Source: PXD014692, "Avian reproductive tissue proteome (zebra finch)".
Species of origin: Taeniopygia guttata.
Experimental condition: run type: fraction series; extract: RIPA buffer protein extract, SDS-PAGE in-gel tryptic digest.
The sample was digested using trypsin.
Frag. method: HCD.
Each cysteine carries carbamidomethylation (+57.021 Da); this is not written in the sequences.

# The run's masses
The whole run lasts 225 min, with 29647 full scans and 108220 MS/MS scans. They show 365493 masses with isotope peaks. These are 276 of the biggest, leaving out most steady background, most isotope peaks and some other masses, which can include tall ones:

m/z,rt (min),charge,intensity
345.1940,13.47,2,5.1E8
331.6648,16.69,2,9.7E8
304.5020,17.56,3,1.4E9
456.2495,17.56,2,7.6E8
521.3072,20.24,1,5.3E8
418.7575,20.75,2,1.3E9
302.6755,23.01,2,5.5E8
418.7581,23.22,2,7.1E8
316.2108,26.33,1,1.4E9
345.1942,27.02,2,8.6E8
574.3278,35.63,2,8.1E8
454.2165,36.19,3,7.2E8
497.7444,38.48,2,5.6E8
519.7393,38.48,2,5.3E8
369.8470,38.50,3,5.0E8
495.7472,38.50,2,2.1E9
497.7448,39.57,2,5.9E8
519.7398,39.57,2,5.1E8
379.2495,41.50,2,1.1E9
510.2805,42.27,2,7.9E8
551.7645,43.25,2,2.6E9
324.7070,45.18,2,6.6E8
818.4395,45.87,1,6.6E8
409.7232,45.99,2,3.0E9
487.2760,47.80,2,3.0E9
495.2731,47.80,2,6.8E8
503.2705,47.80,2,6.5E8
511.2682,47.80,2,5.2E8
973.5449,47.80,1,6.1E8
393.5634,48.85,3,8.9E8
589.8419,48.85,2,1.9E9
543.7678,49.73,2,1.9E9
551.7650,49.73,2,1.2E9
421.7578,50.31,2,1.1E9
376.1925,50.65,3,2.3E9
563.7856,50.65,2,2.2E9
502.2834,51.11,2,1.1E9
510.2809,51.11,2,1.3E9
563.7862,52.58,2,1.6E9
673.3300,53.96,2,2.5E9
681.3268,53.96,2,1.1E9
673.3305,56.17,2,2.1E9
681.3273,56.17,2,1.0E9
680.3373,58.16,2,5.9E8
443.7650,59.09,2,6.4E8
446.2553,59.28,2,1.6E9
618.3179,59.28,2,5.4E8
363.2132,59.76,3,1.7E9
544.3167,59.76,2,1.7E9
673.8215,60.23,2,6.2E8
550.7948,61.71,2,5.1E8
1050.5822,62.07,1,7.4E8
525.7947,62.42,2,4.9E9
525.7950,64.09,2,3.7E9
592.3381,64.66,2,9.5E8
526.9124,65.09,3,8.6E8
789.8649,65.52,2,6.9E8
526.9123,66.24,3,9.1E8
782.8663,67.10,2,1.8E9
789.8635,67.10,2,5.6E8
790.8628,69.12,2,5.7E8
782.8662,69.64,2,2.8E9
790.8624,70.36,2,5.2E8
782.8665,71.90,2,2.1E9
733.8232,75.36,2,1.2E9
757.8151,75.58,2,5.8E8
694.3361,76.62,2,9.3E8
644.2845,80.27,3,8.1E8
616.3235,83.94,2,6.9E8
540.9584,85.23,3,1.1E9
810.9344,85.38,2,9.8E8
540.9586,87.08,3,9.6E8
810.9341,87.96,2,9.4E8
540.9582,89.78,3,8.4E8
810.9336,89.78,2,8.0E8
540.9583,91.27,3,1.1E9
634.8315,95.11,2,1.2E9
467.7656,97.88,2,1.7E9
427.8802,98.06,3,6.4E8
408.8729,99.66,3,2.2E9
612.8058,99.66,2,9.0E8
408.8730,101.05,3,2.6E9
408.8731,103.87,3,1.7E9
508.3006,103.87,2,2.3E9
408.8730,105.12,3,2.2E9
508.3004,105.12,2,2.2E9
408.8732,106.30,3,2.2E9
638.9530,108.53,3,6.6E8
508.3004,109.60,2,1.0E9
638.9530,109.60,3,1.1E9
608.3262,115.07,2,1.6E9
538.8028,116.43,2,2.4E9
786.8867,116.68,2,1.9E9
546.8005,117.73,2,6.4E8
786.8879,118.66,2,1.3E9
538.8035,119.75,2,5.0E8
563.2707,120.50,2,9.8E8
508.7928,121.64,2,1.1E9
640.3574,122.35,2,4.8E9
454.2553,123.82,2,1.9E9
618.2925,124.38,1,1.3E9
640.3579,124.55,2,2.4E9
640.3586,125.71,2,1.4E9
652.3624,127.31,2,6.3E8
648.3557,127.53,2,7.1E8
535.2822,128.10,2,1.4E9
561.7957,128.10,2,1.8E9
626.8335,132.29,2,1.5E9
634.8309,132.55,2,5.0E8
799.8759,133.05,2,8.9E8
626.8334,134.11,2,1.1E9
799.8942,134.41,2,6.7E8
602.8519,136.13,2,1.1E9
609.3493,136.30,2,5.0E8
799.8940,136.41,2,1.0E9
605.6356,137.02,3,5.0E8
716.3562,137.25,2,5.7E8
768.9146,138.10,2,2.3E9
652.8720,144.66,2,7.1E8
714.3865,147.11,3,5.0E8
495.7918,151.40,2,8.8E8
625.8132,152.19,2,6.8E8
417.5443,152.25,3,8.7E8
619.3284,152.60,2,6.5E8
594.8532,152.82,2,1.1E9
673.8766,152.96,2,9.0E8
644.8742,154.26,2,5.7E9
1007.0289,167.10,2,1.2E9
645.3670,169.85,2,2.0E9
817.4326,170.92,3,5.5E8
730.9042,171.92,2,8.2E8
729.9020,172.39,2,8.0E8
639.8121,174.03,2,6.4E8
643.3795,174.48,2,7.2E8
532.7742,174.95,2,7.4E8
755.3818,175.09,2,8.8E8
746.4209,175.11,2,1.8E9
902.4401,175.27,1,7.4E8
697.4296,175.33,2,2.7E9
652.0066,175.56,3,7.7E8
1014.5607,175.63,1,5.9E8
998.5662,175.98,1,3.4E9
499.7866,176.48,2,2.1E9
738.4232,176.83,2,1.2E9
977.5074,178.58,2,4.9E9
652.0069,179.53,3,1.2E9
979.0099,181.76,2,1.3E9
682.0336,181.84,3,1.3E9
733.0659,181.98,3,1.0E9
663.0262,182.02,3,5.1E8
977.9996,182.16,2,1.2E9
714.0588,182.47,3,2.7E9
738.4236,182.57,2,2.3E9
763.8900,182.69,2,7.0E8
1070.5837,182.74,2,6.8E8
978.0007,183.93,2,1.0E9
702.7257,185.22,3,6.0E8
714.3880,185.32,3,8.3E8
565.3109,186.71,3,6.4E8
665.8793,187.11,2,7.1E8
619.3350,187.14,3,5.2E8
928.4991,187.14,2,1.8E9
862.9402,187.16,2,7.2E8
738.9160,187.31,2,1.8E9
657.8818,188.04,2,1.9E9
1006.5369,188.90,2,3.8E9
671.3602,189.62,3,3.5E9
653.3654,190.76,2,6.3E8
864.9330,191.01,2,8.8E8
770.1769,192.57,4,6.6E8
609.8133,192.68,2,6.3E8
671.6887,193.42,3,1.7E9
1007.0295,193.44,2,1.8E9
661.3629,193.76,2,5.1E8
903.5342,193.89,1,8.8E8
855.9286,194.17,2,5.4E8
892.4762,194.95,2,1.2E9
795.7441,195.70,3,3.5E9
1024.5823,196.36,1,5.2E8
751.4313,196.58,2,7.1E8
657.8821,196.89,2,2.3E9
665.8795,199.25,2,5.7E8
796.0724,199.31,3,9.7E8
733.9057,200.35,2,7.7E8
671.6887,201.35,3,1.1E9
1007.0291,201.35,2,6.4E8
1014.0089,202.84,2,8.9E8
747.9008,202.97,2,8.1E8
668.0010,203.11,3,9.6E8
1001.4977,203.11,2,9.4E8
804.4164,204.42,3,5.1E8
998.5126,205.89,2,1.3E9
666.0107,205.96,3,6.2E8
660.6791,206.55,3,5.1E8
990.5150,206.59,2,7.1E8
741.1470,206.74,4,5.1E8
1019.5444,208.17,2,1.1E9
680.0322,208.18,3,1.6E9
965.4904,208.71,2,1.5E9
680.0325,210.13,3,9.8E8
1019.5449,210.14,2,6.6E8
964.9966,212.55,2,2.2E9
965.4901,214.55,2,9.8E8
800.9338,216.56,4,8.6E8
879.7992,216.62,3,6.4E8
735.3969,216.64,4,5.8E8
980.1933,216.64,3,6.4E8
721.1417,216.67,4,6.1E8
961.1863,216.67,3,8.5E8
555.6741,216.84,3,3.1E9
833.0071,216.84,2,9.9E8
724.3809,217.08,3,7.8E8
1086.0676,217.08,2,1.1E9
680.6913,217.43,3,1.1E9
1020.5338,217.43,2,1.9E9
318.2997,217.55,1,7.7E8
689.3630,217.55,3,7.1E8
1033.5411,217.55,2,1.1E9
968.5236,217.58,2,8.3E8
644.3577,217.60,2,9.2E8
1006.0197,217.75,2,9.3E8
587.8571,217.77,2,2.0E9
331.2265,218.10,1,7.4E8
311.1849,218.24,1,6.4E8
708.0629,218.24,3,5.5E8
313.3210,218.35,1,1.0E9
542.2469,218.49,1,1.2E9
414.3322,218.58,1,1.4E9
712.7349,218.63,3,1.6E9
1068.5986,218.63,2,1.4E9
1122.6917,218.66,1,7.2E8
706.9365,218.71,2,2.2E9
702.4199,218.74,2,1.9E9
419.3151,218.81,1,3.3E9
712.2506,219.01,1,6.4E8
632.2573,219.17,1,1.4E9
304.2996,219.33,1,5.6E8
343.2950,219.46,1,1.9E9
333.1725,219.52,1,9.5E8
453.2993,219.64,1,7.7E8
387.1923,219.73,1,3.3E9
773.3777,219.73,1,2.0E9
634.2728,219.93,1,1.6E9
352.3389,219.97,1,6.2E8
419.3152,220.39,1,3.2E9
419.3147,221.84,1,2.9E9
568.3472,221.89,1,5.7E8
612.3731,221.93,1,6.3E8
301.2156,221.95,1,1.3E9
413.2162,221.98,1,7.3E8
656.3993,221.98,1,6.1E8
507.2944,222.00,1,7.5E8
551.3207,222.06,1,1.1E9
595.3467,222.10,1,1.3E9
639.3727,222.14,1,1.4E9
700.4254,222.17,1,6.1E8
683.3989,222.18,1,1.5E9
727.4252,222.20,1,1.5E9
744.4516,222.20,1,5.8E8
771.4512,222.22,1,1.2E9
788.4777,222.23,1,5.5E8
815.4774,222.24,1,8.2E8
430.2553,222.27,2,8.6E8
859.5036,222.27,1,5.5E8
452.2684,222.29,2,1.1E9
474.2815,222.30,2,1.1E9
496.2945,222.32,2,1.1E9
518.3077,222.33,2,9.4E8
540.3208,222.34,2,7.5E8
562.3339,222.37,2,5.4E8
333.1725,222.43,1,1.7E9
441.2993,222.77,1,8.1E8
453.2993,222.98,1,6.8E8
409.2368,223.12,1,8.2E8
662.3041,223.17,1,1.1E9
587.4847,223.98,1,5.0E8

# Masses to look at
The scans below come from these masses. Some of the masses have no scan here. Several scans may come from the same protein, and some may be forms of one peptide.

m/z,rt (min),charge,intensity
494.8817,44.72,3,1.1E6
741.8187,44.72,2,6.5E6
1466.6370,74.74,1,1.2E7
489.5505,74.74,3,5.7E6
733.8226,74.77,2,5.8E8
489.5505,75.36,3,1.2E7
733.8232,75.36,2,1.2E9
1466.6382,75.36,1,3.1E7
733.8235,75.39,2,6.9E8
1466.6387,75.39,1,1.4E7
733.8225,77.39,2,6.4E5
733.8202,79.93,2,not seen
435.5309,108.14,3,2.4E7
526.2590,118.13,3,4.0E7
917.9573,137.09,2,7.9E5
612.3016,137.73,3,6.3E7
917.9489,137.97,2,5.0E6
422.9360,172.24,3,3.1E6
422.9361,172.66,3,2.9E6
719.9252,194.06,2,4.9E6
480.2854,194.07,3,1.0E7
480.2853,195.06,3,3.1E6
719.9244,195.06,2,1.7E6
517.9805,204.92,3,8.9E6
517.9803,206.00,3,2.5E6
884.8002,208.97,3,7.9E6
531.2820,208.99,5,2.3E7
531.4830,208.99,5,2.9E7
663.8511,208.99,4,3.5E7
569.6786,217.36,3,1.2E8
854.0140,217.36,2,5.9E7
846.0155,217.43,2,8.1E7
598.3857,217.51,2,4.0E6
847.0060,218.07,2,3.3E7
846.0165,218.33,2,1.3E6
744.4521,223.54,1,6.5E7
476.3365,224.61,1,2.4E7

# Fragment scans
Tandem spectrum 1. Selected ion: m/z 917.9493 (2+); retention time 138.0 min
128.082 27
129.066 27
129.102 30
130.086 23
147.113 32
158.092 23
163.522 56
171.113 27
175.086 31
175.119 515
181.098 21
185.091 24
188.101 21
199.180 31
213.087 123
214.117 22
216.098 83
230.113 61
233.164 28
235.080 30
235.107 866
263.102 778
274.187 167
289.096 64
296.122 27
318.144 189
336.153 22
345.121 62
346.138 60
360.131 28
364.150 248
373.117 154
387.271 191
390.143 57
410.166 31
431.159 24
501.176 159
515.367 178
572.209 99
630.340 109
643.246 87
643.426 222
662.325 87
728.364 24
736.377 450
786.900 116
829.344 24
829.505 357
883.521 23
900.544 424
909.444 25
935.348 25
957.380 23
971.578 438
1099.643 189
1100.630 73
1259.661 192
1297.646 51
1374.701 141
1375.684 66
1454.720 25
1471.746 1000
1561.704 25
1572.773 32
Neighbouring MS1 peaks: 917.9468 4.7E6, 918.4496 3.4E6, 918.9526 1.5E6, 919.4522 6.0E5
Annotated peaks: 158.09 is y(1)-NH3, 175.12 is y(1), 185.09 is internal-PD-CO, 213.09 is internal-PD, 235.11 is a(2), 263.10 is b(2), 274.19 is y(2), 289.10 is internal-CQ, 336.15 is a(3), 346.14 is b(3)-H2O, 360.13 is internal-CQA, 364.15 is b(3), 373.12 is internal-PDC, 387.27 is y(3), 501.18 is internal-PDCQ, 515.37 is y(4), 572.21 is internal-PDCQA, 630.34 is y(10) 2+, 643.25 is internal-PDCQAA, 643.43 is y(5), 736.38 is y(12) 2+, 786.90 is y(13) 2+, 829.51 is y(6), 883.52 is y(7)-NH3, 900.54 is y(7), 909.44 is prec-NH3 2+, 935.35 is b(8), 971.58 is y(8), 1099.64 is y(9), 1259.66 is y(10), 1374.70 is y(11), 1454.72 is y(12)-NH3, 1471.75 is y(12), 1561.70 is b(13)
Suggested sequence: DFTPDCQAAWQKLVR (confident)

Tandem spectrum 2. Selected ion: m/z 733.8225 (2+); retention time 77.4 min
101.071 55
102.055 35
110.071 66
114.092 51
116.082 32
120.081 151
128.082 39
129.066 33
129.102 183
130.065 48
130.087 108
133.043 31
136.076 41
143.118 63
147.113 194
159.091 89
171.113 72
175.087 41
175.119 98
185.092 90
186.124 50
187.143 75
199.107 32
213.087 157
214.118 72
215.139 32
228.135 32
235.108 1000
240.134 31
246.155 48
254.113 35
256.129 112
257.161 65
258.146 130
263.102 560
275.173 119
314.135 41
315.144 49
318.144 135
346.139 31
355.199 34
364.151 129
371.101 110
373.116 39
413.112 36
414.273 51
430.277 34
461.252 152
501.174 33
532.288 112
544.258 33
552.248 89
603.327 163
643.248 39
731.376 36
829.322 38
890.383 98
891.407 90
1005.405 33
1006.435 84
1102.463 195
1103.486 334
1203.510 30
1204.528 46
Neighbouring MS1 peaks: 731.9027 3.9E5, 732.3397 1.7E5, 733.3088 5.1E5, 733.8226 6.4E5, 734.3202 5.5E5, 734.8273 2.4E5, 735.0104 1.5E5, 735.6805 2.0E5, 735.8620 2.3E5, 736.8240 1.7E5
Against scan 1, the neutral mass is about 368.25 Da lighter. Recurring here: that scan's b(2) and b(3). Moved by the same mass: scan 1's y(4) to 147.11 (y(1) here), y(5) to 275.17 (y(2) here), y(6) to 461.25 (y(3) here), y(7) to 532.29 (y(4) here), y(8) to 603.33 (y(5) here).
Annotated peaks: 101.07 is imm Q, 120.08 is imm F, 129.10 is y(1)-H2O, 130.09 is y(1)-NH3, 133.04 is imm C(cam), 147.11 is y(1), 159.09 is imm W, 171.11 is internal-TP-CO, 185.09 is internal-PD-CO, 199.11 is internal-TP, 213.09 is internal-PD, 235.11 is a(2), 257.16 is y(2)-H2O, 258.15 is y(2)-NH3, 263.10 is b(2), 275.17 is y(2), 314.14 is internal-TPD, 315.14 is internal-WQ, 346.14 is b(3)-H2O, 364.15 is b(3), 373.12 is internal-PDC, 461.25 is y(3), 501.17 is internal-PDCQ, 532.29 is y(4), 552.25 is y(9) 2+, 603.33 is y(5), 643.25 is internal-PDCQAA, 731.38 is y(6), 891.41 is y(7), 1006.44 is y(8), 1103.49 is y(9), 1204.53 is y(10)
Suggested sequence: DFTPDCQAAWQK (confident)

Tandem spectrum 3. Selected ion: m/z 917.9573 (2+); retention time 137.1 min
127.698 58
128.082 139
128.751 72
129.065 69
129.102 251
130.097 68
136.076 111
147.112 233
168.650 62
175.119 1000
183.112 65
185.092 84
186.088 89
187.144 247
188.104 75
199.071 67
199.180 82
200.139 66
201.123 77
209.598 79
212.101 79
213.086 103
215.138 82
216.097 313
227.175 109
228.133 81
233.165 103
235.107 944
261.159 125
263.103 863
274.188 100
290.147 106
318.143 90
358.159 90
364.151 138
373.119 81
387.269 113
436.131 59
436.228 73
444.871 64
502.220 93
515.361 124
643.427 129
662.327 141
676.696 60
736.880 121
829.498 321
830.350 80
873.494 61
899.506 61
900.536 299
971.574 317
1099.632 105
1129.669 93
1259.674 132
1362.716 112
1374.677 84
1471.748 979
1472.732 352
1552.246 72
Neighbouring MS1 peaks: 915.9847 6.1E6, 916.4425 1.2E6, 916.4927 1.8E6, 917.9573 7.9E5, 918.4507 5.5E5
Same precursor as scan 1. Recurring here: scan 1's y(5), y(6), y(7), y(8), y(9), y(10), y(11) and y(12).
Annotated peaks: 175.12 is y(1), 185.09 is internal-PD-CO, 213.09 is internal-PD, 235.11 is a(2), 263.10 is b(2), 274.19 is y(2), 364.15 is b(3), 373.12 is internal-PDC, 387.27 is y(3), 515.36 is y(4), 643.43 is y(5), 829.50 is y(6), 900.54 is y(7), 971.57 is y(8), 1099.63 is y(9), 1259.67 is y(10), 1374.68 is y(11), 1471.75 is y(12)
Suggested sequence: DFTPDCQAAWQKLVR (probable)

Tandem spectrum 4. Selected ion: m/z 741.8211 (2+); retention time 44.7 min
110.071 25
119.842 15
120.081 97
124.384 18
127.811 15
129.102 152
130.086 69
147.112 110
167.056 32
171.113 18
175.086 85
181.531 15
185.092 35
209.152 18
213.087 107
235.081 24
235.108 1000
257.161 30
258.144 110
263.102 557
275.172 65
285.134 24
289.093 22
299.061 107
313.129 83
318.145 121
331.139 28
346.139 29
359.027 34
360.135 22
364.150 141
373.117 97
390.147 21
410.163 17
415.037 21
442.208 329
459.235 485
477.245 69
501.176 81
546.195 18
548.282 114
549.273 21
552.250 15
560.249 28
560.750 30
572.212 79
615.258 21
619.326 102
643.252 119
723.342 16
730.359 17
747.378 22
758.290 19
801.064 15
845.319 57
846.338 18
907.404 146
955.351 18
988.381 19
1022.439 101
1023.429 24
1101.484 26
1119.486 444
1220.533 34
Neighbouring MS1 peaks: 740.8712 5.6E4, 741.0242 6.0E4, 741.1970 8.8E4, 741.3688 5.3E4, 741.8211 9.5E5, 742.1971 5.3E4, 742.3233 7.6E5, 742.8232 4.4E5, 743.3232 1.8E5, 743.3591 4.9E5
Compared with scan 2, this peptide measures about 16.00 Da heavier. Recurring here: that scan's b(2), b(3), y(1) and y(2). Shifted by that mass: that scan's y(3) to 477.25, y(4) to 548.28, y(5) to 619.33, y(6) to 747.38, y(7) to 907.40.
Annotated peaks: 120.08 is imm F, 129.10 is y(1)-H2O, 130.09 is y(1)-NH3, 147.11 is y(1), 185.09 is internal-PD-CO, 213.09 is internal-PD, 235.11 is a(2), 257.16 is y(2)-H2O, 258.14 is y(2)-NH3, 263.10 is b(2), 275.17 is y(2), 331.14 is internal-W[Oxidation]Q, 346.14 is b(3)-H2O, 360.14 is internal-CQA, 364.15 is b(3), 373.12 is internal-PDC, 459.24 is y(3)-H2O, 477.25 is y(3), 501.18 is internal-PDCQ, 548.28 is y(4), 560.25 is y(9) 2+, 560.75 is y(9) 2+ M+1, 572.21 is internal-PDCQA, 619.33 is y(5), 643.25 is internal-PDCQAA, 730.36 is y(6)-NH3, 747.38 is y(6), 907.40 is y(7), 988.38 is b(9)-H2O, 1022.44 is y(8), 1101.48 is y(9)-H2O, 1119.49 is y(9), 1220.53 is y(10)
Suggested sequence: DFTPDCQAAW[Oxidation]QK (probable)

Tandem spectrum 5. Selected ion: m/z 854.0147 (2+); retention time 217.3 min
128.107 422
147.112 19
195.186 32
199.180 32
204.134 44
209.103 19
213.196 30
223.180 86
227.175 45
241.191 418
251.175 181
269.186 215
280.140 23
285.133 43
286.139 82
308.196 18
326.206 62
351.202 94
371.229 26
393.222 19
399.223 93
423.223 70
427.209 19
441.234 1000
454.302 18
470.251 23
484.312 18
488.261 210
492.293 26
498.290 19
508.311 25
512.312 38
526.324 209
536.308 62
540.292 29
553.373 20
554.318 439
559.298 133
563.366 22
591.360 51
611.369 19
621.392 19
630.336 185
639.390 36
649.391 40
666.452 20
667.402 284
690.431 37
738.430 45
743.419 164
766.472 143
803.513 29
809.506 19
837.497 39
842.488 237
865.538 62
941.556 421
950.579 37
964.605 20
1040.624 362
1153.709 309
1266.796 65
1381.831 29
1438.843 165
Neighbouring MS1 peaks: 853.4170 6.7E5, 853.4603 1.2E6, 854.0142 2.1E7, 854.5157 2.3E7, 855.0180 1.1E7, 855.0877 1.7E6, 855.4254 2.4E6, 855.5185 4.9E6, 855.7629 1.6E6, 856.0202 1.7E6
Annotated peaks: 128.11 is a(1), 147.11 is y(1), 199.18 is internal-IL-CO, 204.13 is y(2), 209.10 is internal-AH, 227.18 is internal-IL, 241.19 is a(2), 251.18 is b(2)-H2O, 269.19 is b(2), 280.14 is internal-AAH, 285.13 is internal-HF, 286.14 is internal-LGD, 308.20 is b(3)-H2O, 326.21 is b(3), 351.20 is y(3), 393.22 is internal-LAAH, 399.22 is internal-LGDI, 423.22 is b(4)-H2O, 427.21 is internal-AAHF, 441.23 is b(4), 470.25 is y(4)-H2O, 488.26 is y(4), 526.32 is a(5), 536.31 is b(5)-H2O, 554.32 is b(5), 559.30 is y(5), 630.34 is y(6), 649.39 is b(6)-H2O, 667.40 is b(6), 743.42 is y(7), 766.47 is b(7), 842.49 is y(8), 865.54 is b(8), 941.56 is y(9), 964.61 is b(9), 1040.62 is y(10), 1153.71 is y(11), 1266.80 is y(12), 1381.83 is y(13), 1438.84 is y(14)
Suggested sequence: [Acetyl]-LLGDILVVVLAAHFGK (probable)

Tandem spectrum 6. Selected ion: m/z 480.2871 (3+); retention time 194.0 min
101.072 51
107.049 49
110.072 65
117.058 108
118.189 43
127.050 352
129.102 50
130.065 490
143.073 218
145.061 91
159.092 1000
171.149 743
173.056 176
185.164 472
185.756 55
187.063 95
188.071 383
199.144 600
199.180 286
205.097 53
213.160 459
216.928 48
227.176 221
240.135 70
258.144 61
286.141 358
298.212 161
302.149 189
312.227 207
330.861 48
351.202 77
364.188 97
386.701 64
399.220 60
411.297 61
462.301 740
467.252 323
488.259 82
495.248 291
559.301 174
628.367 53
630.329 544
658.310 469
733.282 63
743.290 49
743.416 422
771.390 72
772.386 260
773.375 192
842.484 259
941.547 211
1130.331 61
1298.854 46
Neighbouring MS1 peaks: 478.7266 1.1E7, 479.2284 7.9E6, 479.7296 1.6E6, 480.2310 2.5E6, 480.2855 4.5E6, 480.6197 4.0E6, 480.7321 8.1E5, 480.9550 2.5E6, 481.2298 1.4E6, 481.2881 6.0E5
Relative to scan 5, the neutral mass is about 268.18 Da lighter. Shared peaks include scan 5's y(3), y(4), y(5), y(6), y(7), y(8) and y(9). Shifted by that mass: that scan's b(4) to 173.06 (b(2) here), b(5) to 286.14 (b(3) here), b(6) to 399.22 (b(4) here).
Annotated peaks: 110.07 is imm H, 129.10 is y(1)-H2O, 145.06 is a(2), 173.06 is b(2), 258.14 is a(3), 286.14 is b(3), 298.21 is internal-VVV, 312.23 is internal-LVV, 351.20 is y(3), 399.22 is b(4), 411.30 is internal-LVVV, 488.26 is y(4), 559.30 is y(5), 630.33 is y(6), 743.42 is y(7), 842.48 is y(8), 941.55 is y(9)
Suggested sequence: GDILVVVLAAHFGK (confident)

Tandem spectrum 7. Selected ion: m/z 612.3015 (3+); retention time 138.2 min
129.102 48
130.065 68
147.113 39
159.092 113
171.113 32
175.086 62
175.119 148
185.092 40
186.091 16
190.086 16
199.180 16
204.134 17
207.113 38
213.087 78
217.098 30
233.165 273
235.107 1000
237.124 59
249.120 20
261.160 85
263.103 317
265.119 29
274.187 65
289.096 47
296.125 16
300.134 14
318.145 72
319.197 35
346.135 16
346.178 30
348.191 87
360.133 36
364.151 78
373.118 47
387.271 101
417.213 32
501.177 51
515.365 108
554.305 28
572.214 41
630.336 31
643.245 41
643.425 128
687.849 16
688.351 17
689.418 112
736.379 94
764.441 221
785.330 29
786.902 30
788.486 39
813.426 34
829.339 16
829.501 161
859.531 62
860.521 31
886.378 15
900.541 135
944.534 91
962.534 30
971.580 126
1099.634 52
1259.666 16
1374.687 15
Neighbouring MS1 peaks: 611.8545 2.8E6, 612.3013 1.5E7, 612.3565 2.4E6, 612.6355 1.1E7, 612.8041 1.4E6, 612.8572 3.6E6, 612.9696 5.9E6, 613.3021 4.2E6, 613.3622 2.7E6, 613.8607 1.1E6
Same neutral mass as scan 1, in a different charge state and at about the same time. Recurring here: that scan's y(7), y(8), y(9), y(10), y(10) 2+, y(11), y(12) 2+ and y(13) 2+.
Annotated peaks: 159.09 is imm W, 175.12 is y(1), 185.09 is internal-PD-CO, 213.09 is internal-PD, 235.11 is a(2), 263.10 is b(2), 274.19 is y(2), 289.10 is internal-CQ, 346.14 is b(3)-H2O, 346.18 is internal-FTP, 360.13 is internal-CQA, 364.15 is b(3), 373.12 is internal-PDC, 387.27 is y(3), 501.18 is internal-PDCQ, 515.37 is y(4), 572.21 is internal-PDCQA, 630.34 is y(10) 2+, 643.43 is y(5), 687.85 is y(11) 2+, 688.35 is y(11) 2+ M+1, 736.38 is y(12) 2+, 786.90 is y(13) 2+, 829.50 is y(6), 900.54 is y(7), 971.58 is y(8), 1099.63 is y(9), 1259.67 is y(10), 1374.69 is y(11)
Suggested sequence: DFTPDCQAAWQKLVR (confident)

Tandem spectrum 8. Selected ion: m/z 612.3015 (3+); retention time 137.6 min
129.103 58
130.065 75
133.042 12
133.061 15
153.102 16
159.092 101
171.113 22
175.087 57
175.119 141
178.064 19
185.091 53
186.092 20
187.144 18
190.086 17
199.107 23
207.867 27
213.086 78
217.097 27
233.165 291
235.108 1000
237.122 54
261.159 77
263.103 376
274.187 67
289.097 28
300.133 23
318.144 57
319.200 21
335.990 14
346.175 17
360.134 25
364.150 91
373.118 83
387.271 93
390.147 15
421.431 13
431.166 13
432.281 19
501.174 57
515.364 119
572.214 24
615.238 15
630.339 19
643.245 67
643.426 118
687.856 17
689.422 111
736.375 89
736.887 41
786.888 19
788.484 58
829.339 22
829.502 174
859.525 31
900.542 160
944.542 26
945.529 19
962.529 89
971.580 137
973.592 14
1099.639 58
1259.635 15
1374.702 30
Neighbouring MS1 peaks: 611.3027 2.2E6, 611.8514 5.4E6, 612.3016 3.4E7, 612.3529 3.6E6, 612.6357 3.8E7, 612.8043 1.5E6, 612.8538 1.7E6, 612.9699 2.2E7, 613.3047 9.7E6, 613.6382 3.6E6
Same precursor as scan 7. Shared peaks include scan 7's y(6), y(7), y(8), y(9), y(10) 2+, y(11), y(11) 2+ and y(12) 2+.
Annotated peaks: 133.04 is imm C(cam), 159.09 is imm W, 171.11 is internal-TP-CO, 175.12 is y(1), 185.09 is internal-PD-CO, 199.11 is internal-TP, 213.09 is internal-PD, 235.11 is a(2), 263.10 is b(2), 274.19 is y(2), 289.10 is internal-CQ, 346.18 is internal-FTP, 360.13 is internal-CQA, 364.15 is b(3), 373.12 is internal-PDC, 387.27 is y(3), 501.17 is internal-PDCQ, 515.36 is y(4), 572.21 is internal-PDCQA, 630.34 is y(10) 2+, 643.43 is y(5), 687.86 is y(11) 2+, 736.38 is y(12) 2+, 829.50 is y(6), 900.54 is y(7), 971.58 is y(8), 1099.64 is y(9), 1374.70 is y(11)
Suggested sequence: DFTPDCQAAWQKLVR (confident)

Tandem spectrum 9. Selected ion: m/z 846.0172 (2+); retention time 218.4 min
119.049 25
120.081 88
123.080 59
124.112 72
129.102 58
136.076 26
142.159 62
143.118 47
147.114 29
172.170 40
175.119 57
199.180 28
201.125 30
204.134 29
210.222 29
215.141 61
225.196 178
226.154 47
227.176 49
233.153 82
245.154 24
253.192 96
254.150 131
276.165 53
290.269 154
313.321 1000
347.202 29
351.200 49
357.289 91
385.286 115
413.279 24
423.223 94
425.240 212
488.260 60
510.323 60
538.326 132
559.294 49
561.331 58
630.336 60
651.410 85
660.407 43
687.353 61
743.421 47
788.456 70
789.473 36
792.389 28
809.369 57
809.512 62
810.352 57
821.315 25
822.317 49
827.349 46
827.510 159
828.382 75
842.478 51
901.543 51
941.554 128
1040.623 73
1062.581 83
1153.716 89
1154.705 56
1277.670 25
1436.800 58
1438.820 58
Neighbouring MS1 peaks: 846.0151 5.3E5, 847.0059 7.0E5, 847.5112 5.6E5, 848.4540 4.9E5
Relative to scan 5, this peptide measures about 15.99 Da lighter. The peaks in common include that scan's y(5), y(6), y(7), y(8), y(9), y(10), y(11) and y(14). Shifted by that mass: that scan's b(2) to 253.19, b(4) to 425.24, b(5) to 538.33, b(6) to 651.41.
Annotated peaks: 120.08 is imm F, 129.10 is y(1)-H2O, 147.11 is y(1), 204.13 is y(2), 225.20 is a(2), 253.19 is b(2), 351.20 is y(3), 425.24 is b(4), 488.26 is y(4), 538.33 is b(5), 559.29 is y(5), 630.34 is y(6), 651.41 is b(6), 743.42 is y(7), 842.48 is y(8), 941.55 is y(9), 1040.62 is y(10), 1153.72 is y(11), 1438.82 is y(14)
Suggested sequence: [Delta:H(2)C(2)]-LLGDILVVVLAAHFGK (likely)

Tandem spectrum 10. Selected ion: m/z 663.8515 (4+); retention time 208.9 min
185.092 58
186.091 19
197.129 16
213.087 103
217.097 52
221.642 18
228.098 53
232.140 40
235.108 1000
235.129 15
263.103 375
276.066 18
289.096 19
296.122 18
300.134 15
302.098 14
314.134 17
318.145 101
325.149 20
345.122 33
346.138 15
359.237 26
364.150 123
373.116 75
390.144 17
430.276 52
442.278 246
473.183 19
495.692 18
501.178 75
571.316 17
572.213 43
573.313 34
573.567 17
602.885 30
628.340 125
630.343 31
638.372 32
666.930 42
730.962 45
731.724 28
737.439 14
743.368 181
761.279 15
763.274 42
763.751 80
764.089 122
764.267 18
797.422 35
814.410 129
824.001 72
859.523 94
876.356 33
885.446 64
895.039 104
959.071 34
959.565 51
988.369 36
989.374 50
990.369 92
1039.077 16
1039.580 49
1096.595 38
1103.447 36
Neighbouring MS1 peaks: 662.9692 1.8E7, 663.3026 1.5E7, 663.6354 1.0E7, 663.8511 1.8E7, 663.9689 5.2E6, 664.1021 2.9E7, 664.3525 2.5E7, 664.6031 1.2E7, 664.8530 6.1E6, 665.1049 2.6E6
Relative to scan 1, the neutral mass is about 817.49 Da heavier. Shared peaks include that scan's b(2) and b(3). Shifted by that mass, divided by the ion's charge: scan 1's y(10) 2+ to 1039.08 (y(18) 2+ here).
Annotated peaks: 185.09 is internal-PD-CO, 213.09 is internal-PD, 235.11 is a(2), 263.10 is b(2), 276.07 is internal-DC, 289.10 is internal-CQ, 296.12 is internal-TPD-H2O, 314.13 is internal-TPD, 346.14 is b(3)-H2O, 359.24 is y(3), 364.15 is b(3), 373.12 is internal-PDC, 430.28 is y(4), 501.18 is internal-PDCQ, 572.21 is internal-PDCQA, 602.89 is y(11) 2+, 638.37 is y(6), 666.93 is y(12) 2+, 730.96 is y(13) 2+, 737.44 is y(7), 763.75 is y(20) 3+, 764.09 is y(20) 3+ M+1, 824.00 is y(14) 2+, 859.52 is y(15) 2+, 895.04 is y(16) 2+, 959.07 is y(17) 2+, 959.57 is y(17) 2+ M+1, 989.37 is b(9)-NH3, 1039.08 is y(18) 2+, 1096.60 is y(19) 2+
Suggested sequence: DFTPDCQAAWQKLVRVVAHALAR (confident)

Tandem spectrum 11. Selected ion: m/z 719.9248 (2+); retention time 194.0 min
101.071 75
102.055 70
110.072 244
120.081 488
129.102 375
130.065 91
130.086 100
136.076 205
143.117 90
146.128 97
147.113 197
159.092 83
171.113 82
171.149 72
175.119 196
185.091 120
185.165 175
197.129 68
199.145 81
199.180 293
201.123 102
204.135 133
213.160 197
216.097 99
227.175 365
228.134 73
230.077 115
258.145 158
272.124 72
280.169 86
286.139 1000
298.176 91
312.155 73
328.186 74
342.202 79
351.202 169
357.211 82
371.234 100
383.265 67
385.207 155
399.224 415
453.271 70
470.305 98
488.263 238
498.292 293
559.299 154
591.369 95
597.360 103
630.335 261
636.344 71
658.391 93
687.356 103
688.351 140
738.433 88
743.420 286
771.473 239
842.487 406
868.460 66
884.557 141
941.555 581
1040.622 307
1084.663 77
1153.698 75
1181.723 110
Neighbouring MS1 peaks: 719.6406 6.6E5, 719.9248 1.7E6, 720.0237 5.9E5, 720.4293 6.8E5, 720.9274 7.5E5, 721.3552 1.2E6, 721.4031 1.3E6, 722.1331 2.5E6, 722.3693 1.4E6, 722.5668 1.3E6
The same neutral mass as scan 6, at another charge and at about the same time. Recurring here: scan 6's b(4), y(3), y(4), y(5), y(6), y(7), y(8) and y(9).
Annotated peaks: 110.07 is imm H, 120.08 is imm F, 129.10 is y(1)-H2O, 130.09 is y(1)-NH3, 147.11 is y(1), 171.15 is internal-VV-CO, 185.17 is internal-LV-CO, 199.15 is internal-VV, 199.18 is internal-IL-CO, 204.14 is y(2), 213.16 is internal-LV, 227.18 is internal-IL, 258.15 is a(3), 286.14 is b(3), 342.20 is internal-DIL, 351.20 is y(3), 383.27 is internal-VVLA, 399.22 is b(4), 488.26 is y(4), 498.29 is b(5), 559.30 is y(5), 597.36 is b(6), 630.34 is y(6), 743.42 is y(7), 842.49 is y(8), 941.56 is y(9), 1040.62 is y(10), 1153.70 is y(11)
Suggested sequence: GDILVVVLAAHFGK (confident)

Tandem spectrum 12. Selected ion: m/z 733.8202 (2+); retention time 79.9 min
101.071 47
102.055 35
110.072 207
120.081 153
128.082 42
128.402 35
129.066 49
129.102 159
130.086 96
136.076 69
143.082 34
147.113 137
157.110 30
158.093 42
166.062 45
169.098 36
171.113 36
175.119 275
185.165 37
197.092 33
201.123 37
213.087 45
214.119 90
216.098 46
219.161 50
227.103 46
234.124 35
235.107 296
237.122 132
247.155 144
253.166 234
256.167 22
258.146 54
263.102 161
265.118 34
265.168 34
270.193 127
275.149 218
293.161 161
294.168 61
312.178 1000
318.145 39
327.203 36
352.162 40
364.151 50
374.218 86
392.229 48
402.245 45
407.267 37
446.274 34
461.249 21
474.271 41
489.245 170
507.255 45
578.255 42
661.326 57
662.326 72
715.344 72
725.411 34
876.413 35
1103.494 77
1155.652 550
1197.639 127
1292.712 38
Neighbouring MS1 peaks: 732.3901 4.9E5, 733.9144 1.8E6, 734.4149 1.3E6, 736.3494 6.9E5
The same precursor as scan 2, but 3 min later. Recurring here: scan 2's b(2), b(3), y(1), y(3) and y(9).
Annotated peaks: 101.07 is imm Q, 120.08 is imm F, 129.10 is y(1)-H2O, 130.09 is y(1)-NH3, 147.11 is y(1), 235.11 is a(2), 258.15 is y(2)-NH3, 263.10 is b(2), 364.15 is b(3), 461.25 is y(3), 1103.49 is y(9)
Suggested sequence: DFTPDCQAAWQK (probable)

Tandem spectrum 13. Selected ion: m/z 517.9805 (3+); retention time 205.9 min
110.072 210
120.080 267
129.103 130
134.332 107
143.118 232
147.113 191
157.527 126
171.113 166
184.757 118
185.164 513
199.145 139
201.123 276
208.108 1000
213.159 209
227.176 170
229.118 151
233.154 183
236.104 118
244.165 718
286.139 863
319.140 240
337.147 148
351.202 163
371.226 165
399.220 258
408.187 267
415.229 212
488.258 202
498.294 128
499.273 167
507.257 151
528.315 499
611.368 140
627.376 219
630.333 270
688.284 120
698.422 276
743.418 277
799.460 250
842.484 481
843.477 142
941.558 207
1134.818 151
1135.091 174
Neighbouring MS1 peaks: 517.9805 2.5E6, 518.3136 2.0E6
Against scan 6, this peptide measures about 113.08 Da heavier. Shared peaks include that scan's y(3), y(4), y(6), y(7), y(8) and y(9). Shifted by that mass: scan 6's b(2) to 286.14 (b(3) here), b(3) to 399.22 (b(4) here).
Annotated peaks: 110.07 is imm H, 120.08 is imm F, 129.10 is y(1)-H2O, 143.12 is a(2), 147.11 is y(1), 171.11 is b(2), 286.14 is b(3), 351.20 is y(3), 371.23 is a(4), 399.22 is b(4), 488.26 is y(4), 611.37 is b(6), 630.33 is y(6), 743.42 is y(7), 842.48 is y(8), 941.56 is y(9)
Suggested sequence: LGDILVVVLAAHFGK (confident)

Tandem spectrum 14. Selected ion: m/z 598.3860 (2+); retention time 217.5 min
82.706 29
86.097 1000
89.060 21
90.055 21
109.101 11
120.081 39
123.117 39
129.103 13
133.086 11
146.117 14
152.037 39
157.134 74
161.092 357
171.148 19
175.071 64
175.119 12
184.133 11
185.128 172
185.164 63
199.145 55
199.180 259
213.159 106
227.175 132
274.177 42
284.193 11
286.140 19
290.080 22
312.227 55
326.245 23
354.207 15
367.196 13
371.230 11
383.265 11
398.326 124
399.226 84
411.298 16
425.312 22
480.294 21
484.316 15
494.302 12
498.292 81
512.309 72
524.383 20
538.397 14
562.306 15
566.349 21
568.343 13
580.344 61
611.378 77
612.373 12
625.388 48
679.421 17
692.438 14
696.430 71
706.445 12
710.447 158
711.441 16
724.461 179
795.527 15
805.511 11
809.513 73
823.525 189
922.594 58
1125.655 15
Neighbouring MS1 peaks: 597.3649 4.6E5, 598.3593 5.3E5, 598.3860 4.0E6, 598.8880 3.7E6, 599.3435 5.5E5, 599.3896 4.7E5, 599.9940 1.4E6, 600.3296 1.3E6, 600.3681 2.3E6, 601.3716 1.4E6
Annotated peaks: 86.10 is imm L/I, 90.06 is y(1), 157.13 is internal-LA-CO, 161.09 is y(2), 171.15 is internal-VV-CO, 185.13 is internal-LA, 185.16 is internal-LV-CO, 199.15 is internal-VV, 199.18 is a(2), 213.16 is internal-LV, 227.18 is b(2), 274.18 is y(3), 284.19 is b(3), 286.14 is internal-LGD, 312.23 is internal-LVV, 326.25 is internal-ILV, 371.23 is a(4), 383.27 is internal-VVLA, 399.23 is b(4), 411.30 is internal-LVVV, 425.31 is internal-ILVV, 484.32 is a(5), 494.30 is b(5)-H2O, 512.31 is b(5), 625.39 is b(6), 706.45 is b(7)-H2O, 724.46 is b(7), 805.51 is b(8)-H2O, 823.53 is b(8), 922.59 is b(9)
Suggested sequence: LLGDILVVVLAA (confident)

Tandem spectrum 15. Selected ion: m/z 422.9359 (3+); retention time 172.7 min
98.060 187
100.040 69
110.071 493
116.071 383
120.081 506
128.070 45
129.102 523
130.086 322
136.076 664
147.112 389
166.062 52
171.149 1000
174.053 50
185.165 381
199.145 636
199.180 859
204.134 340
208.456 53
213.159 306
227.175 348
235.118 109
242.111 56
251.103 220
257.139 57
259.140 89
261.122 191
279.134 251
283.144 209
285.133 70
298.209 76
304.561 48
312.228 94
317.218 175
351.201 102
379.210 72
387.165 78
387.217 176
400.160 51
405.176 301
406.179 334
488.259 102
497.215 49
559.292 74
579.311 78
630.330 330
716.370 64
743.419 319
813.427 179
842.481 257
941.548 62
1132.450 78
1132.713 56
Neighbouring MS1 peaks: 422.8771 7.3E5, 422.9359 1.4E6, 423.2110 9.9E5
Compared with scan 11, the neutral mass is about 172.05 Da lighter. Shared peaks include that scan's y(2), y(3), y(4), y(5), y(6), y(7), y(8) and y(9). Shifted by that mass: scan 11's b(4) to 227.18 (b(2) here).
Annotated peaks: 110.07 is imm H, 120.08 is imm F, 129.10 is y(1)-H2O, 130.09 is y(1)-NH3, 147.11 is y(1), 199.18 is a(2), 204.13 is y(2), 227.18 is b(2), 298.21 is internal-VVV, 312.23 is internal-LVV, 351.20 is y(3), 488.26 is y(4), 559.29 is y(5), 630.33 is y(6), 743.42 is y(7), 842.48 is y(8), 941.55 is y(9)
Suggested sequence: ILVVVLAAHFGK (confident)

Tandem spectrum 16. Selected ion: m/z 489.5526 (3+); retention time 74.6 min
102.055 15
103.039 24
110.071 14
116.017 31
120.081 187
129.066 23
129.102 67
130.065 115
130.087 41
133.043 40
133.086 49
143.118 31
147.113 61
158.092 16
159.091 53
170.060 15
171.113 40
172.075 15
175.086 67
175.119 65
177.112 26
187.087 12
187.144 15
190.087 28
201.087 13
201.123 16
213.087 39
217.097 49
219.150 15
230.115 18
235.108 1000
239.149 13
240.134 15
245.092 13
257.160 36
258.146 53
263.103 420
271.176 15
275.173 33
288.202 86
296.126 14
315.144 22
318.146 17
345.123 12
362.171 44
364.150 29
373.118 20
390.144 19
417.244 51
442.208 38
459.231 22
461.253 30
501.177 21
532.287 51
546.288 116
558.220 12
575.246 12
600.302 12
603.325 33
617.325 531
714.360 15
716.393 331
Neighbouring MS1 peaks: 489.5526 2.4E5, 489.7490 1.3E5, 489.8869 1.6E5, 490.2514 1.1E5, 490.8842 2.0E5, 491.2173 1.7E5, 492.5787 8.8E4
Same neutral mass as scan 2, at another charge, but 3 min earlier. Shared peaks include scan 2's b(2), b(3), y(1), y(2), y(3), y(4) and y(5).
Annotated peaks: 120.08 is imm F, 129.10 is y(1)-H2O, 130.09 is y(1)-NH3, 133.04 is imm C(cam), 147.11 is y(1), 159.09 is imm W, 213.09 is internal-PD, 235.11 is a(2), 245.09 is b(2)-H2O, 257.16 is y(2)-H2O, 258.15 is y(2)-NH3, 263.10 is b(2), 275.17 is y(2), 315.14 is internal-WQ, 364.15 is b(3), 373.12 is internal-PDC, 461.25 is y(3), 501.18 is internal-PDCQ, 532.29 is y(4), 558.22 is b(5)-H2O, 603.33 is y(5), 714.36 is y(6)-NH3
Suggested sequence: DFTPDCQAAWQK (confident)
Probably co-isolated: DFVAEELR (2+, m/z 489.75): 175.12 is y(1), 288.20 is y(2), 362.17 is b(3), 417.24 is y(3), 546.29 is y(4), 617.33 is y(5), 716.39 is y(6)

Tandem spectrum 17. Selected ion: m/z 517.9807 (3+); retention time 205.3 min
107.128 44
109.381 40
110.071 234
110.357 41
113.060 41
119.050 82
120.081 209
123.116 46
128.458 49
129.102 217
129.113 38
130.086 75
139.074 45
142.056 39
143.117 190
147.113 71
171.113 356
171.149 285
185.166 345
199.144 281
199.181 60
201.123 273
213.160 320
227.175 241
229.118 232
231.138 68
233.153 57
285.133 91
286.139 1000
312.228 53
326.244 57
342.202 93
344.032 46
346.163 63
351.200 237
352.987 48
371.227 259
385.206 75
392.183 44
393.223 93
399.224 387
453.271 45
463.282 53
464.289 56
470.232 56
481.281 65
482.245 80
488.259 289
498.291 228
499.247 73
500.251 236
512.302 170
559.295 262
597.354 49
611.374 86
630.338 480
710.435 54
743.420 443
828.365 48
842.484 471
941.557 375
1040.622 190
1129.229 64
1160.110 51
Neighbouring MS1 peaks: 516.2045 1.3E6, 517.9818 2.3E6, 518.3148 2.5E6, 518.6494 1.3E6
The same precursor as scan 13. Shared peaks include that scan's b(6), y(1), y(3), y(4), y(6), y(7), y(8) and y(9).
Annotated peaks: 110.07 is imm H, 120.08 is imm F, 129.10 is y(1)-H2O, 130.09 is y(1)-NH3, 143.12 is a(2), 147.11 is y(1), 171.11 is b(2), 171.15 is internal-VV-CO, 185.17 is internal-LV-CO, 199.14 is internal-VV, 199.18 is internal-IL-CO, 201.12 is internal-DI-CO, 213.16 is internal-LV, 227.18 is internal-IL, 229.12 is internal-DI, 285.13 is internal-HF, 286.14 is b(3), 312.23 is internal-LVV, 326.24 is internal-ILV, 342.20 is internal-DIL, 351.20 is y(3), 371.23 is a(4), 393.22 is internal-LAAH, 399.22 is b(4), 488.26 is y(4), 512.30 is b(5), 559.30 is y(5), 611.37 is b(6), 630.34 is y(6), 710.44 is b(7), 743.42 is y(7), 842.48 is y(8), 941.56 is y(9), 1040.62 is y(10)
Suggested sequence: LGDILVVVLAAHFGK (confident)

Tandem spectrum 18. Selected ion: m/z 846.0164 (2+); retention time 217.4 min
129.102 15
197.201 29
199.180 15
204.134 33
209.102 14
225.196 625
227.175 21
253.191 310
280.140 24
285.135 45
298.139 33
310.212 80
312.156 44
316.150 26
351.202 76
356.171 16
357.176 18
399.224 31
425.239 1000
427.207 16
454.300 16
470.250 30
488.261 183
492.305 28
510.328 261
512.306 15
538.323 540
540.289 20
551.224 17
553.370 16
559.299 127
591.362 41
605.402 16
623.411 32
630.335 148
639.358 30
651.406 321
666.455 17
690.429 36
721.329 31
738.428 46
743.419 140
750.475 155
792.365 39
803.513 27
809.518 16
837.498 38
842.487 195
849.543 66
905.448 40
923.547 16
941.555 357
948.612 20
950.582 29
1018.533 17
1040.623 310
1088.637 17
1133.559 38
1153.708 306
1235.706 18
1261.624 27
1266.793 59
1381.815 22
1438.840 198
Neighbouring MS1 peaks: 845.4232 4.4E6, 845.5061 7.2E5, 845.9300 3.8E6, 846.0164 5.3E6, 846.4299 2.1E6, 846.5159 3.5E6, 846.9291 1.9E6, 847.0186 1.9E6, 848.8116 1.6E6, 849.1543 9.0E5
Relative to scan 5, the neutral mass is about 16.00 Da lighter. Shared peaks include that scan's y(7), y(8), y(9), y(10), y(11), y(12), y(13) and y(14). Moved by the same mass: that scan's b(2) to 253.19, b(3) to 310.21, b(4) to 425.24, b(5) to 538.32, b(6) to 651.41.
Annotated peaks: 129.10 is y(1)-H2O, 199.18 is internal-IL-CO, 204.13 is y(2), 209.10 is internal-AH, 225.20 is a(2), 227.18 is internal-IL, 253.19 is b(2), 280.14 is internal-AAH, 285.14 is internal-HF, 310.21 is b(3), 351.20 is y(3), 356.17 is internal-AHF, 399.22 is internal-LGDI, 425.24 is b(4), 427.21 is internal-AAHF, 470.25 is y(4)-H2O, 488.26 is y(4), 510.33 is a(5), 512.31 is y(10)-NH3 2+, 538.32 is b(5), 559.30 is y(5), 623.41 is a(6), 630.34 is y(6), 651.41 is b(6), 743.42 is y(7), 750.48 is b(7), 837.50 is prec-NH3 2+, 842.49 is y(8), 849.54 is b(8), 941.56 is y(9), 948.61 is b(9), 1040.62 is y(10), 1153.71 is y(11), 1266.79 is y(12), 1381.82 is y(13), 1438.84 is y(14)
Suggested sequence: [Delta:H(2)C(2)]-LLGDILVVVLAAHFGK (probable)

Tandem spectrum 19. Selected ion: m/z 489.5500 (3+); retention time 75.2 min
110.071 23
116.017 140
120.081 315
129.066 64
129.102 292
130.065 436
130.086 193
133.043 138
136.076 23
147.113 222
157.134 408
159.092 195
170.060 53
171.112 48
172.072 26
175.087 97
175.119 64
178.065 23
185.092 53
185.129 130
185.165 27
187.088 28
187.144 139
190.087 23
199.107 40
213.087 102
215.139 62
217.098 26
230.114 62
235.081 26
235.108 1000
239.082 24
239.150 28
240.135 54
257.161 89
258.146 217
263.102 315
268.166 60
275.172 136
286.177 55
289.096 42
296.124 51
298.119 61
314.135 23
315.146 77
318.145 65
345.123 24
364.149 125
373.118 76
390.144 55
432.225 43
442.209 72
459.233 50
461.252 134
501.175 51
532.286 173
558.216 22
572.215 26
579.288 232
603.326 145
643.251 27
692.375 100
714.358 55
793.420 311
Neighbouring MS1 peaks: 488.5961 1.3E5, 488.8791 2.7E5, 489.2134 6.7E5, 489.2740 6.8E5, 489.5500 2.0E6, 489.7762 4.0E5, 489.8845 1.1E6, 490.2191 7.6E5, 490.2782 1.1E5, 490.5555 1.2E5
Same neutral mass as scan 2, at another charge, but 2 min earlier. Shared peaks include scan 2's b(2), b(3), y(1), y(2), y(3), y(4) and y(5).
Annotated peaks: 120.08 is imm F, 129.10 is y(1)-H2O, 130.09 is y(1)-NH3, 133.04 is imm C(cam), 147.11 is y(1), 159.09 is imm W, 171.11 is internal-TP-CO, 185.09 is internal-PD-CO, 199.11 is internal-TP, 213.09 is internal-PD, 235.11 is a(2), 257.16 is y(2)-H2O, 258.15 is y(2)-NH3, 263.10 is b(2), 275.17 is y(2), 289.10 is internal-CQ, 296.12 is internal-TPD-H2O, 314.14 is internal-TPD, 315.15 is internal-WQ, 364.15 is b(3), 373.12 is internal-PDC, 461.25 is y(3), 501.18 is internal-PDCQ, 532.29 is y(4), 558.22 is b(5)-H2O, 572.22 is internal-PDCQA, 603.33 is y(5), 643.25 is internal-PDCQAA, 714.36 is y(6)-NH3
Suggested sequence: DFTPDCQAAWQK (confident)

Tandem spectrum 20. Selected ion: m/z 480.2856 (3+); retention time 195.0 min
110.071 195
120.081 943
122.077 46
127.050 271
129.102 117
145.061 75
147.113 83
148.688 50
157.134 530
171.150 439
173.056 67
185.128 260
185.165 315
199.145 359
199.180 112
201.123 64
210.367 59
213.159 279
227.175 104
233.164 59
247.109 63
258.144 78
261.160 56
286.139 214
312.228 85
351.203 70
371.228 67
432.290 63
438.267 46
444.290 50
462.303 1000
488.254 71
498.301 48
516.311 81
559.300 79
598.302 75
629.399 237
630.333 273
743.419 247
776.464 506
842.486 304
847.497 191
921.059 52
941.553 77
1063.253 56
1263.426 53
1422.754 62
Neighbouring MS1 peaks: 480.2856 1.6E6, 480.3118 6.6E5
Same neutral mass as scan 11, in a different charge state. Recurring here: scan 11's y(1), y(3), y(4), y(5), y(6), y(7), y(8) and y(9).
Annotated peaks: 110.07 is imm H, 120.08 is imm F, 129.10 is y(1)-H2O, 145.06 is a(2), 147.11 is y(1), 173.06 is b(2), 258.14 is a(3), 286.14 is b(3), 312.23 is internal-LVV, 351.20 is y(3), 488.25 is y(4), 559.30 is y(5), 630.33 is y(6), 743.42 is y(7), 842.49 is y(8), 941.55 is y(9)
Suggested sequence: GDILVVVLAAHFGK (confident)

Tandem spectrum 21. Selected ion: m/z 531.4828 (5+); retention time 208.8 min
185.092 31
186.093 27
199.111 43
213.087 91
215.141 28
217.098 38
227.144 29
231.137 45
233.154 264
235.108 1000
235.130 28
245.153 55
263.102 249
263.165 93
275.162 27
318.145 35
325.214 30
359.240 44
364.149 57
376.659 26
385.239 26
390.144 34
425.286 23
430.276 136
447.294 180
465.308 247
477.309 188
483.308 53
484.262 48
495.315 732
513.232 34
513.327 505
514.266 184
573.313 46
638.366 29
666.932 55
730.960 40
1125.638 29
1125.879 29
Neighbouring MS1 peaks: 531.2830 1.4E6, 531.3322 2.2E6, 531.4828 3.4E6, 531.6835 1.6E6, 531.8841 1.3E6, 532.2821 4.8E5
Annotated peaks: 235.11 is a(2), 263.10 is b(2), 359.24 is y(3), 364.15 is b(3), 430.28 is y(4), 638.37 is y(6), 666.93 is y(12) 2+, 730.96 is y(13) 2+
Suggested sequence: DFTPDCQAAWQKLVRVVAHALAR with an M+1 precursor (probable)

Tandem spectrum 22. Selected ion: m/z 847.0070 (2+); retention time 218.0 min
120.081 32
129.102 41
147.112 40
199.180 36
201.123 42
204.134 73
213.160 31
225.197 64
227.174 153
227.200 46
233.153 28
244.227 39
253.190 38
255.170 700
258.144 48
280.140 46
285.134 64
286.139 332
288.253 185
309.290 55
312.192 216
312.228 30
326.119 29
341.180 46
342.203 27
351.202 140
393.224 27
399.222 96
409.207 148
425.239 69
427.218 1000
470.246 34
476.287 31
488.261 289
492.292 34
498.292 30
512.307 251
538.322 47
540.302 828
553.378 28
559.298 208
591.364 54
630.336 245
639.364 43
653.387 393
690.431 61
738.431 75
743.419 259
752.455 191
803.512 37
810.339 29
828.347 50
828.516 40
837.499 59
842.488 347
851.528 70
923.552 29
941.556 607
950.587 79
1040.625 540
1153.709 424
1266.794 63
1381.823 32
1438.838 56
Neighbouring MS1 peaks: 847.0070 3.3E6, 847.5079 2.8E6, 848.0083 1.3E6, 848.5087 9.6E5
Relative to scan 18, the neutral mass is about 1.98 Da heavier. Shared peaks include scan 18's y(7), y(8), y(9), y(10), y(11), y(12), y(13) and y(14). Moved by the same mass: that scan's b(2) to 255.17, b(3) to 312.19, b(4) to 427.22, b(5) to 540.30, b(6) to 653.39.
Annotated peaks: 120.08 is imm F, 129.10 is y(1)-H2O, 147.11 is y(1), 204.13 is y(2), 213.16 is internal-LV, 227.17 is a(2), 255.17 is b(2), 280.14 is internal-AAH, 285.13 is internal-HF, 286.14 is internal-LGD, 312.19 is b(3), 312.23 is internal-LVV, 342.20 is internal-DIL, 351.20 is y(3), 393.22 is internal-LAAH, 399.22 is a(4), 409.21 is b(4)-H2O, 427.22 is b(4), 488.26 is y(4), 512.31 is y(10)-NH3 2+, 540.30 is b(5), 559.30 is y(5), 630.34 is y(6), 653.39 is b(6), 743.42 is y(7), 752.46 is b(7), 842.49 is y(8), 851.53 is b(8), 941.56 is y(9), 950.59 is b(9), 1040.63 is y(10), 1153.71 is y(11), 1266.79 is y(12), 1381.82 is y(13), 1438.84 is y(14)
Suggested sequence: [Formyl]-LLGDILVVVLAAHFGK (probable)

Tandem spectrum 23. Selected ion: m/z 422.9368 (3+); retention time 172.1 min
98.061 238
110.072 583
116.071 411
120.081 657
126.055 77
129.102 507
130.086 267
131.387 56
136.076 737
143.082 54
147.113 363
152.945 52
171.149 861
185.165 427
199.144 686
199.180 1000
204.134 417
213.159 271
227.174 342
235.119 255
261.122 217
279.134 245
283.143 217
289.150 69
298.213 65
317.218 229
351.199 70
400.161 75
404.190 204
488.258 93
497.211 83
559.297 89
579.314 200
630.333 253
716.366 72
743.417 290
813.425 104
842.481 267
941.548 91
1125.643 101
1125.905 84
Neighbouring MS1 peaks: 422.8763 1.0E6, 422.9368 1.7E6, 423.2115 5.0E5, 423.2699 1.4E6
The same precursor as scan 15. Recurring here: that scan's y(2), y(3), y(4), y(5), y(6), y(7), y(8) and y(9).
Annotated peaks: 110.07 is imm H, 120.08 is imm F, 129.10 is y(1)-H2O, 130.09 is y(1)-NH3, 143.08 is internal-AA, 147.11 is y(1), 171.15 is internal-VV-CO, 185.17 is internal-LV-CO, 199.14 is internal-VV, 199.18 is a(2), 204.13 is y(2), 213.16 is internal-LV, 227.17 is b(2), 298.21 is internal-VVV, 351.20 is y(3), 488.26 is y(4), 559.30 is y(5), 630.33 is y(6), 743.42 is y(7), 842.48 is y(8), 941.55 is y(9)
Suggested sequence: ILVVVLAAHFGK (confident)

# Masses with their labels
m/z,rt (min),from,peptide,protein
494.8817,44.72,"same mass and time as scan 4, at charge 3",DFTPDCQAAW[Oxidation]QK,Hemoglobin subunit beta (B5G106) (or a close relative)
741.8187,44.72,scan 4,DFTPDCQAAW[Oxidation]QK,Hemoglobin subunit beta (B5G106) (or a close relative)
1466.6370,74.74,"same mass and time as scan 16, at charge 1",DFTPDCQAAWQK,Hemoglobin subunit beta (B5G106) (or a close relative)
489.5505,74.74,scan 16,DFTPDCQAAWQK,Hemoglobin subunit beta (B5G106) (or a close relative)
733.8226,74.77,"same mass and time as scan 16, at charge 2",DFTPDCQAAWQK,Hemoglobin subunit beta (B5G106) (or a close relative)
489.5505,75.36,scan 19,DFTPDCQAAWQK,Hemoglobin subunit beta (B5G106) (or a close relative)
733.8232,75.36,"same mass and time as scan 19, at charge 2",DFTPDCQAAWQK,Hemoglobin subunit beta (B5G106) (or a close relative)
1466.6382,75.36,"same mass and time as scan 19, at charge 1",DFTPDCQAAWQK,Hemoglobin subunit beta (B5G106) (or a close relative)
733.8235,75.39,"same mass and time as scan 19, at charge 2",DFTPDCQAAWQK,Hemoglobin subunit beta (B5G106) (or a close relative)
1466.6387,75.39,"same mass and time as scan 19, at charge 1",DFTPDCQAAWQK,Hemoglobin subunit beta (B5G106) (or a close relative)
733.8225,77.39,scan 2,DFTPDCQAAWQK,Hemoglobin subunit beta (B5G106) (or a close relative)
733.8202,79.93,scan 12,DFTPDCQAAWQK,Hemoglobin subunit beta (B5G106) (or a close relative)
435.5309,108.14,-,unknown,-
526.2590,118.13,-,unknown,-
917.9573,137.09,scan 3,DFTPDCQAAWQKLVR,Hemoglobin subunit beta (B5G106) (or a close relative)
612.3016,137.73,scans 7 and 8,DFTPDCQAAWQKLVR,Hemoglobin subunit beta (B5G106) (or a close relative)
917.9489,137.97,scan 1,DFTPDCQAAWQKLVR,Hemoglobin subunit beta (B5G106) (or a close relative)
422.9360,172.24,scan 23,ILVVVLAAHFGK,Hemoglobin subunit beta (B5G106) (or a close relative)
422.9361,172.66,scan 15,ILVVVLAAHFGK,Hemoglobin subunit beta (B5G106) (or a close relative)
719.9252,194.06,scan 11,GDILVVVLAAHFGK,Hemoglobin subunit beta (B5G106) (or a close relative)
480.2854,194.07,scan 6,GDILVVVLAAHFGK,Hemoglobin subunit beta (B5G106) (or a close relative)
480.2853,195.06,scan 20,GDILVVVLAAHFGK,Hemoglobin subunit beta (B5G106) (or a close relative)
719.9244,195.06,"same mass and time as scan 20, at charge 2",GDILVVVLAAHFGK,Hemoglobin subunit beta (B5G106) (or a close relative)
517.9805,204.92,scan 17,LGDILVVVLAAHFGK,Hemoglobin subunit beta (B5G106) (or a close relative)
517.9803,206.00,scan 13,LGDILVVVLAAHFGK,Hemoglobin subunit beta (B5G106) (or a close relative)
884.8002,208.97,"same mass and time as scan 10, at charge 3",DFTPDCQAAWQKLVRVVAHALAR,Hemoglobin subunit beta (B5G106) (or a close relative)
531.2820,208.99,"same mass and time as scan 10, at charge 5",DFTPDCQAAWQKLVRVVAHALAR,Hemoglobin subunit beta (B5G106) (or a close relative)
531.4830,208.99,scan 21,DFTPDCQAAWQKLVRVVAHALAR with an M+1 precursor,Hemoglobin subunit beta (B5G106) (or a close relative)
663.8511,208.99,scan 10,DFTPDCQAAWQKLVRVVAHALAR,Hemoglobin subunit beta (B5G106) (or a close relative)
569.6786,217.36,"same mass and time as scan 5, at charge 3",[Acetyl]-LLGDILVVVLAAHFGK,Hemoglobin subunit beta (B5G106) (or a close relative)
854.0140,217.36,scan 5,[Acetyl]-LLGDILVVVLAAHFGK,Hemoglobin subunit beta (B5G106) (or a close relative)
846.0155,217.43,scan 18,[Delta:H(2)C(2)]-LLGDILVVVLAAHFGK,Hemoglobin subunit beta (B5G106) (or a close relative)
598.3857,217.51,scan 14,LLGDILVVVLAA,Hemoglobin subunit beta (B5G106) (or a close relative)
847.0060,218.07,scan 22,[Formyl]-LLGDILVVVLAAHFGK,Hemoglobin subunit beta (B5G106) (or a close relative)
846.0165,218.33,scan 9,[Delta:H(2)C(2)]-LLGDILVVVLAAHFGK (uncertain),"Hemoglobin subunit beta (B5G106) (or a close relative), if the peptide is right"
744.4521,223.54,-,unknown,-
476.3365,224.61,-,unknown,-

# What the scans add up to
- Scans 1, 2, 3, 4, 5, 6, 7, 8, 10, 11, 12, 13, 14, 15, 16, 17, 18, 19, 20, 21, 22 and 23: 8 peptides of Hemoglobin subunit beta (B5G106). These scans cover residues 106-144 of its 147 residues. Scan 9 may belong here too.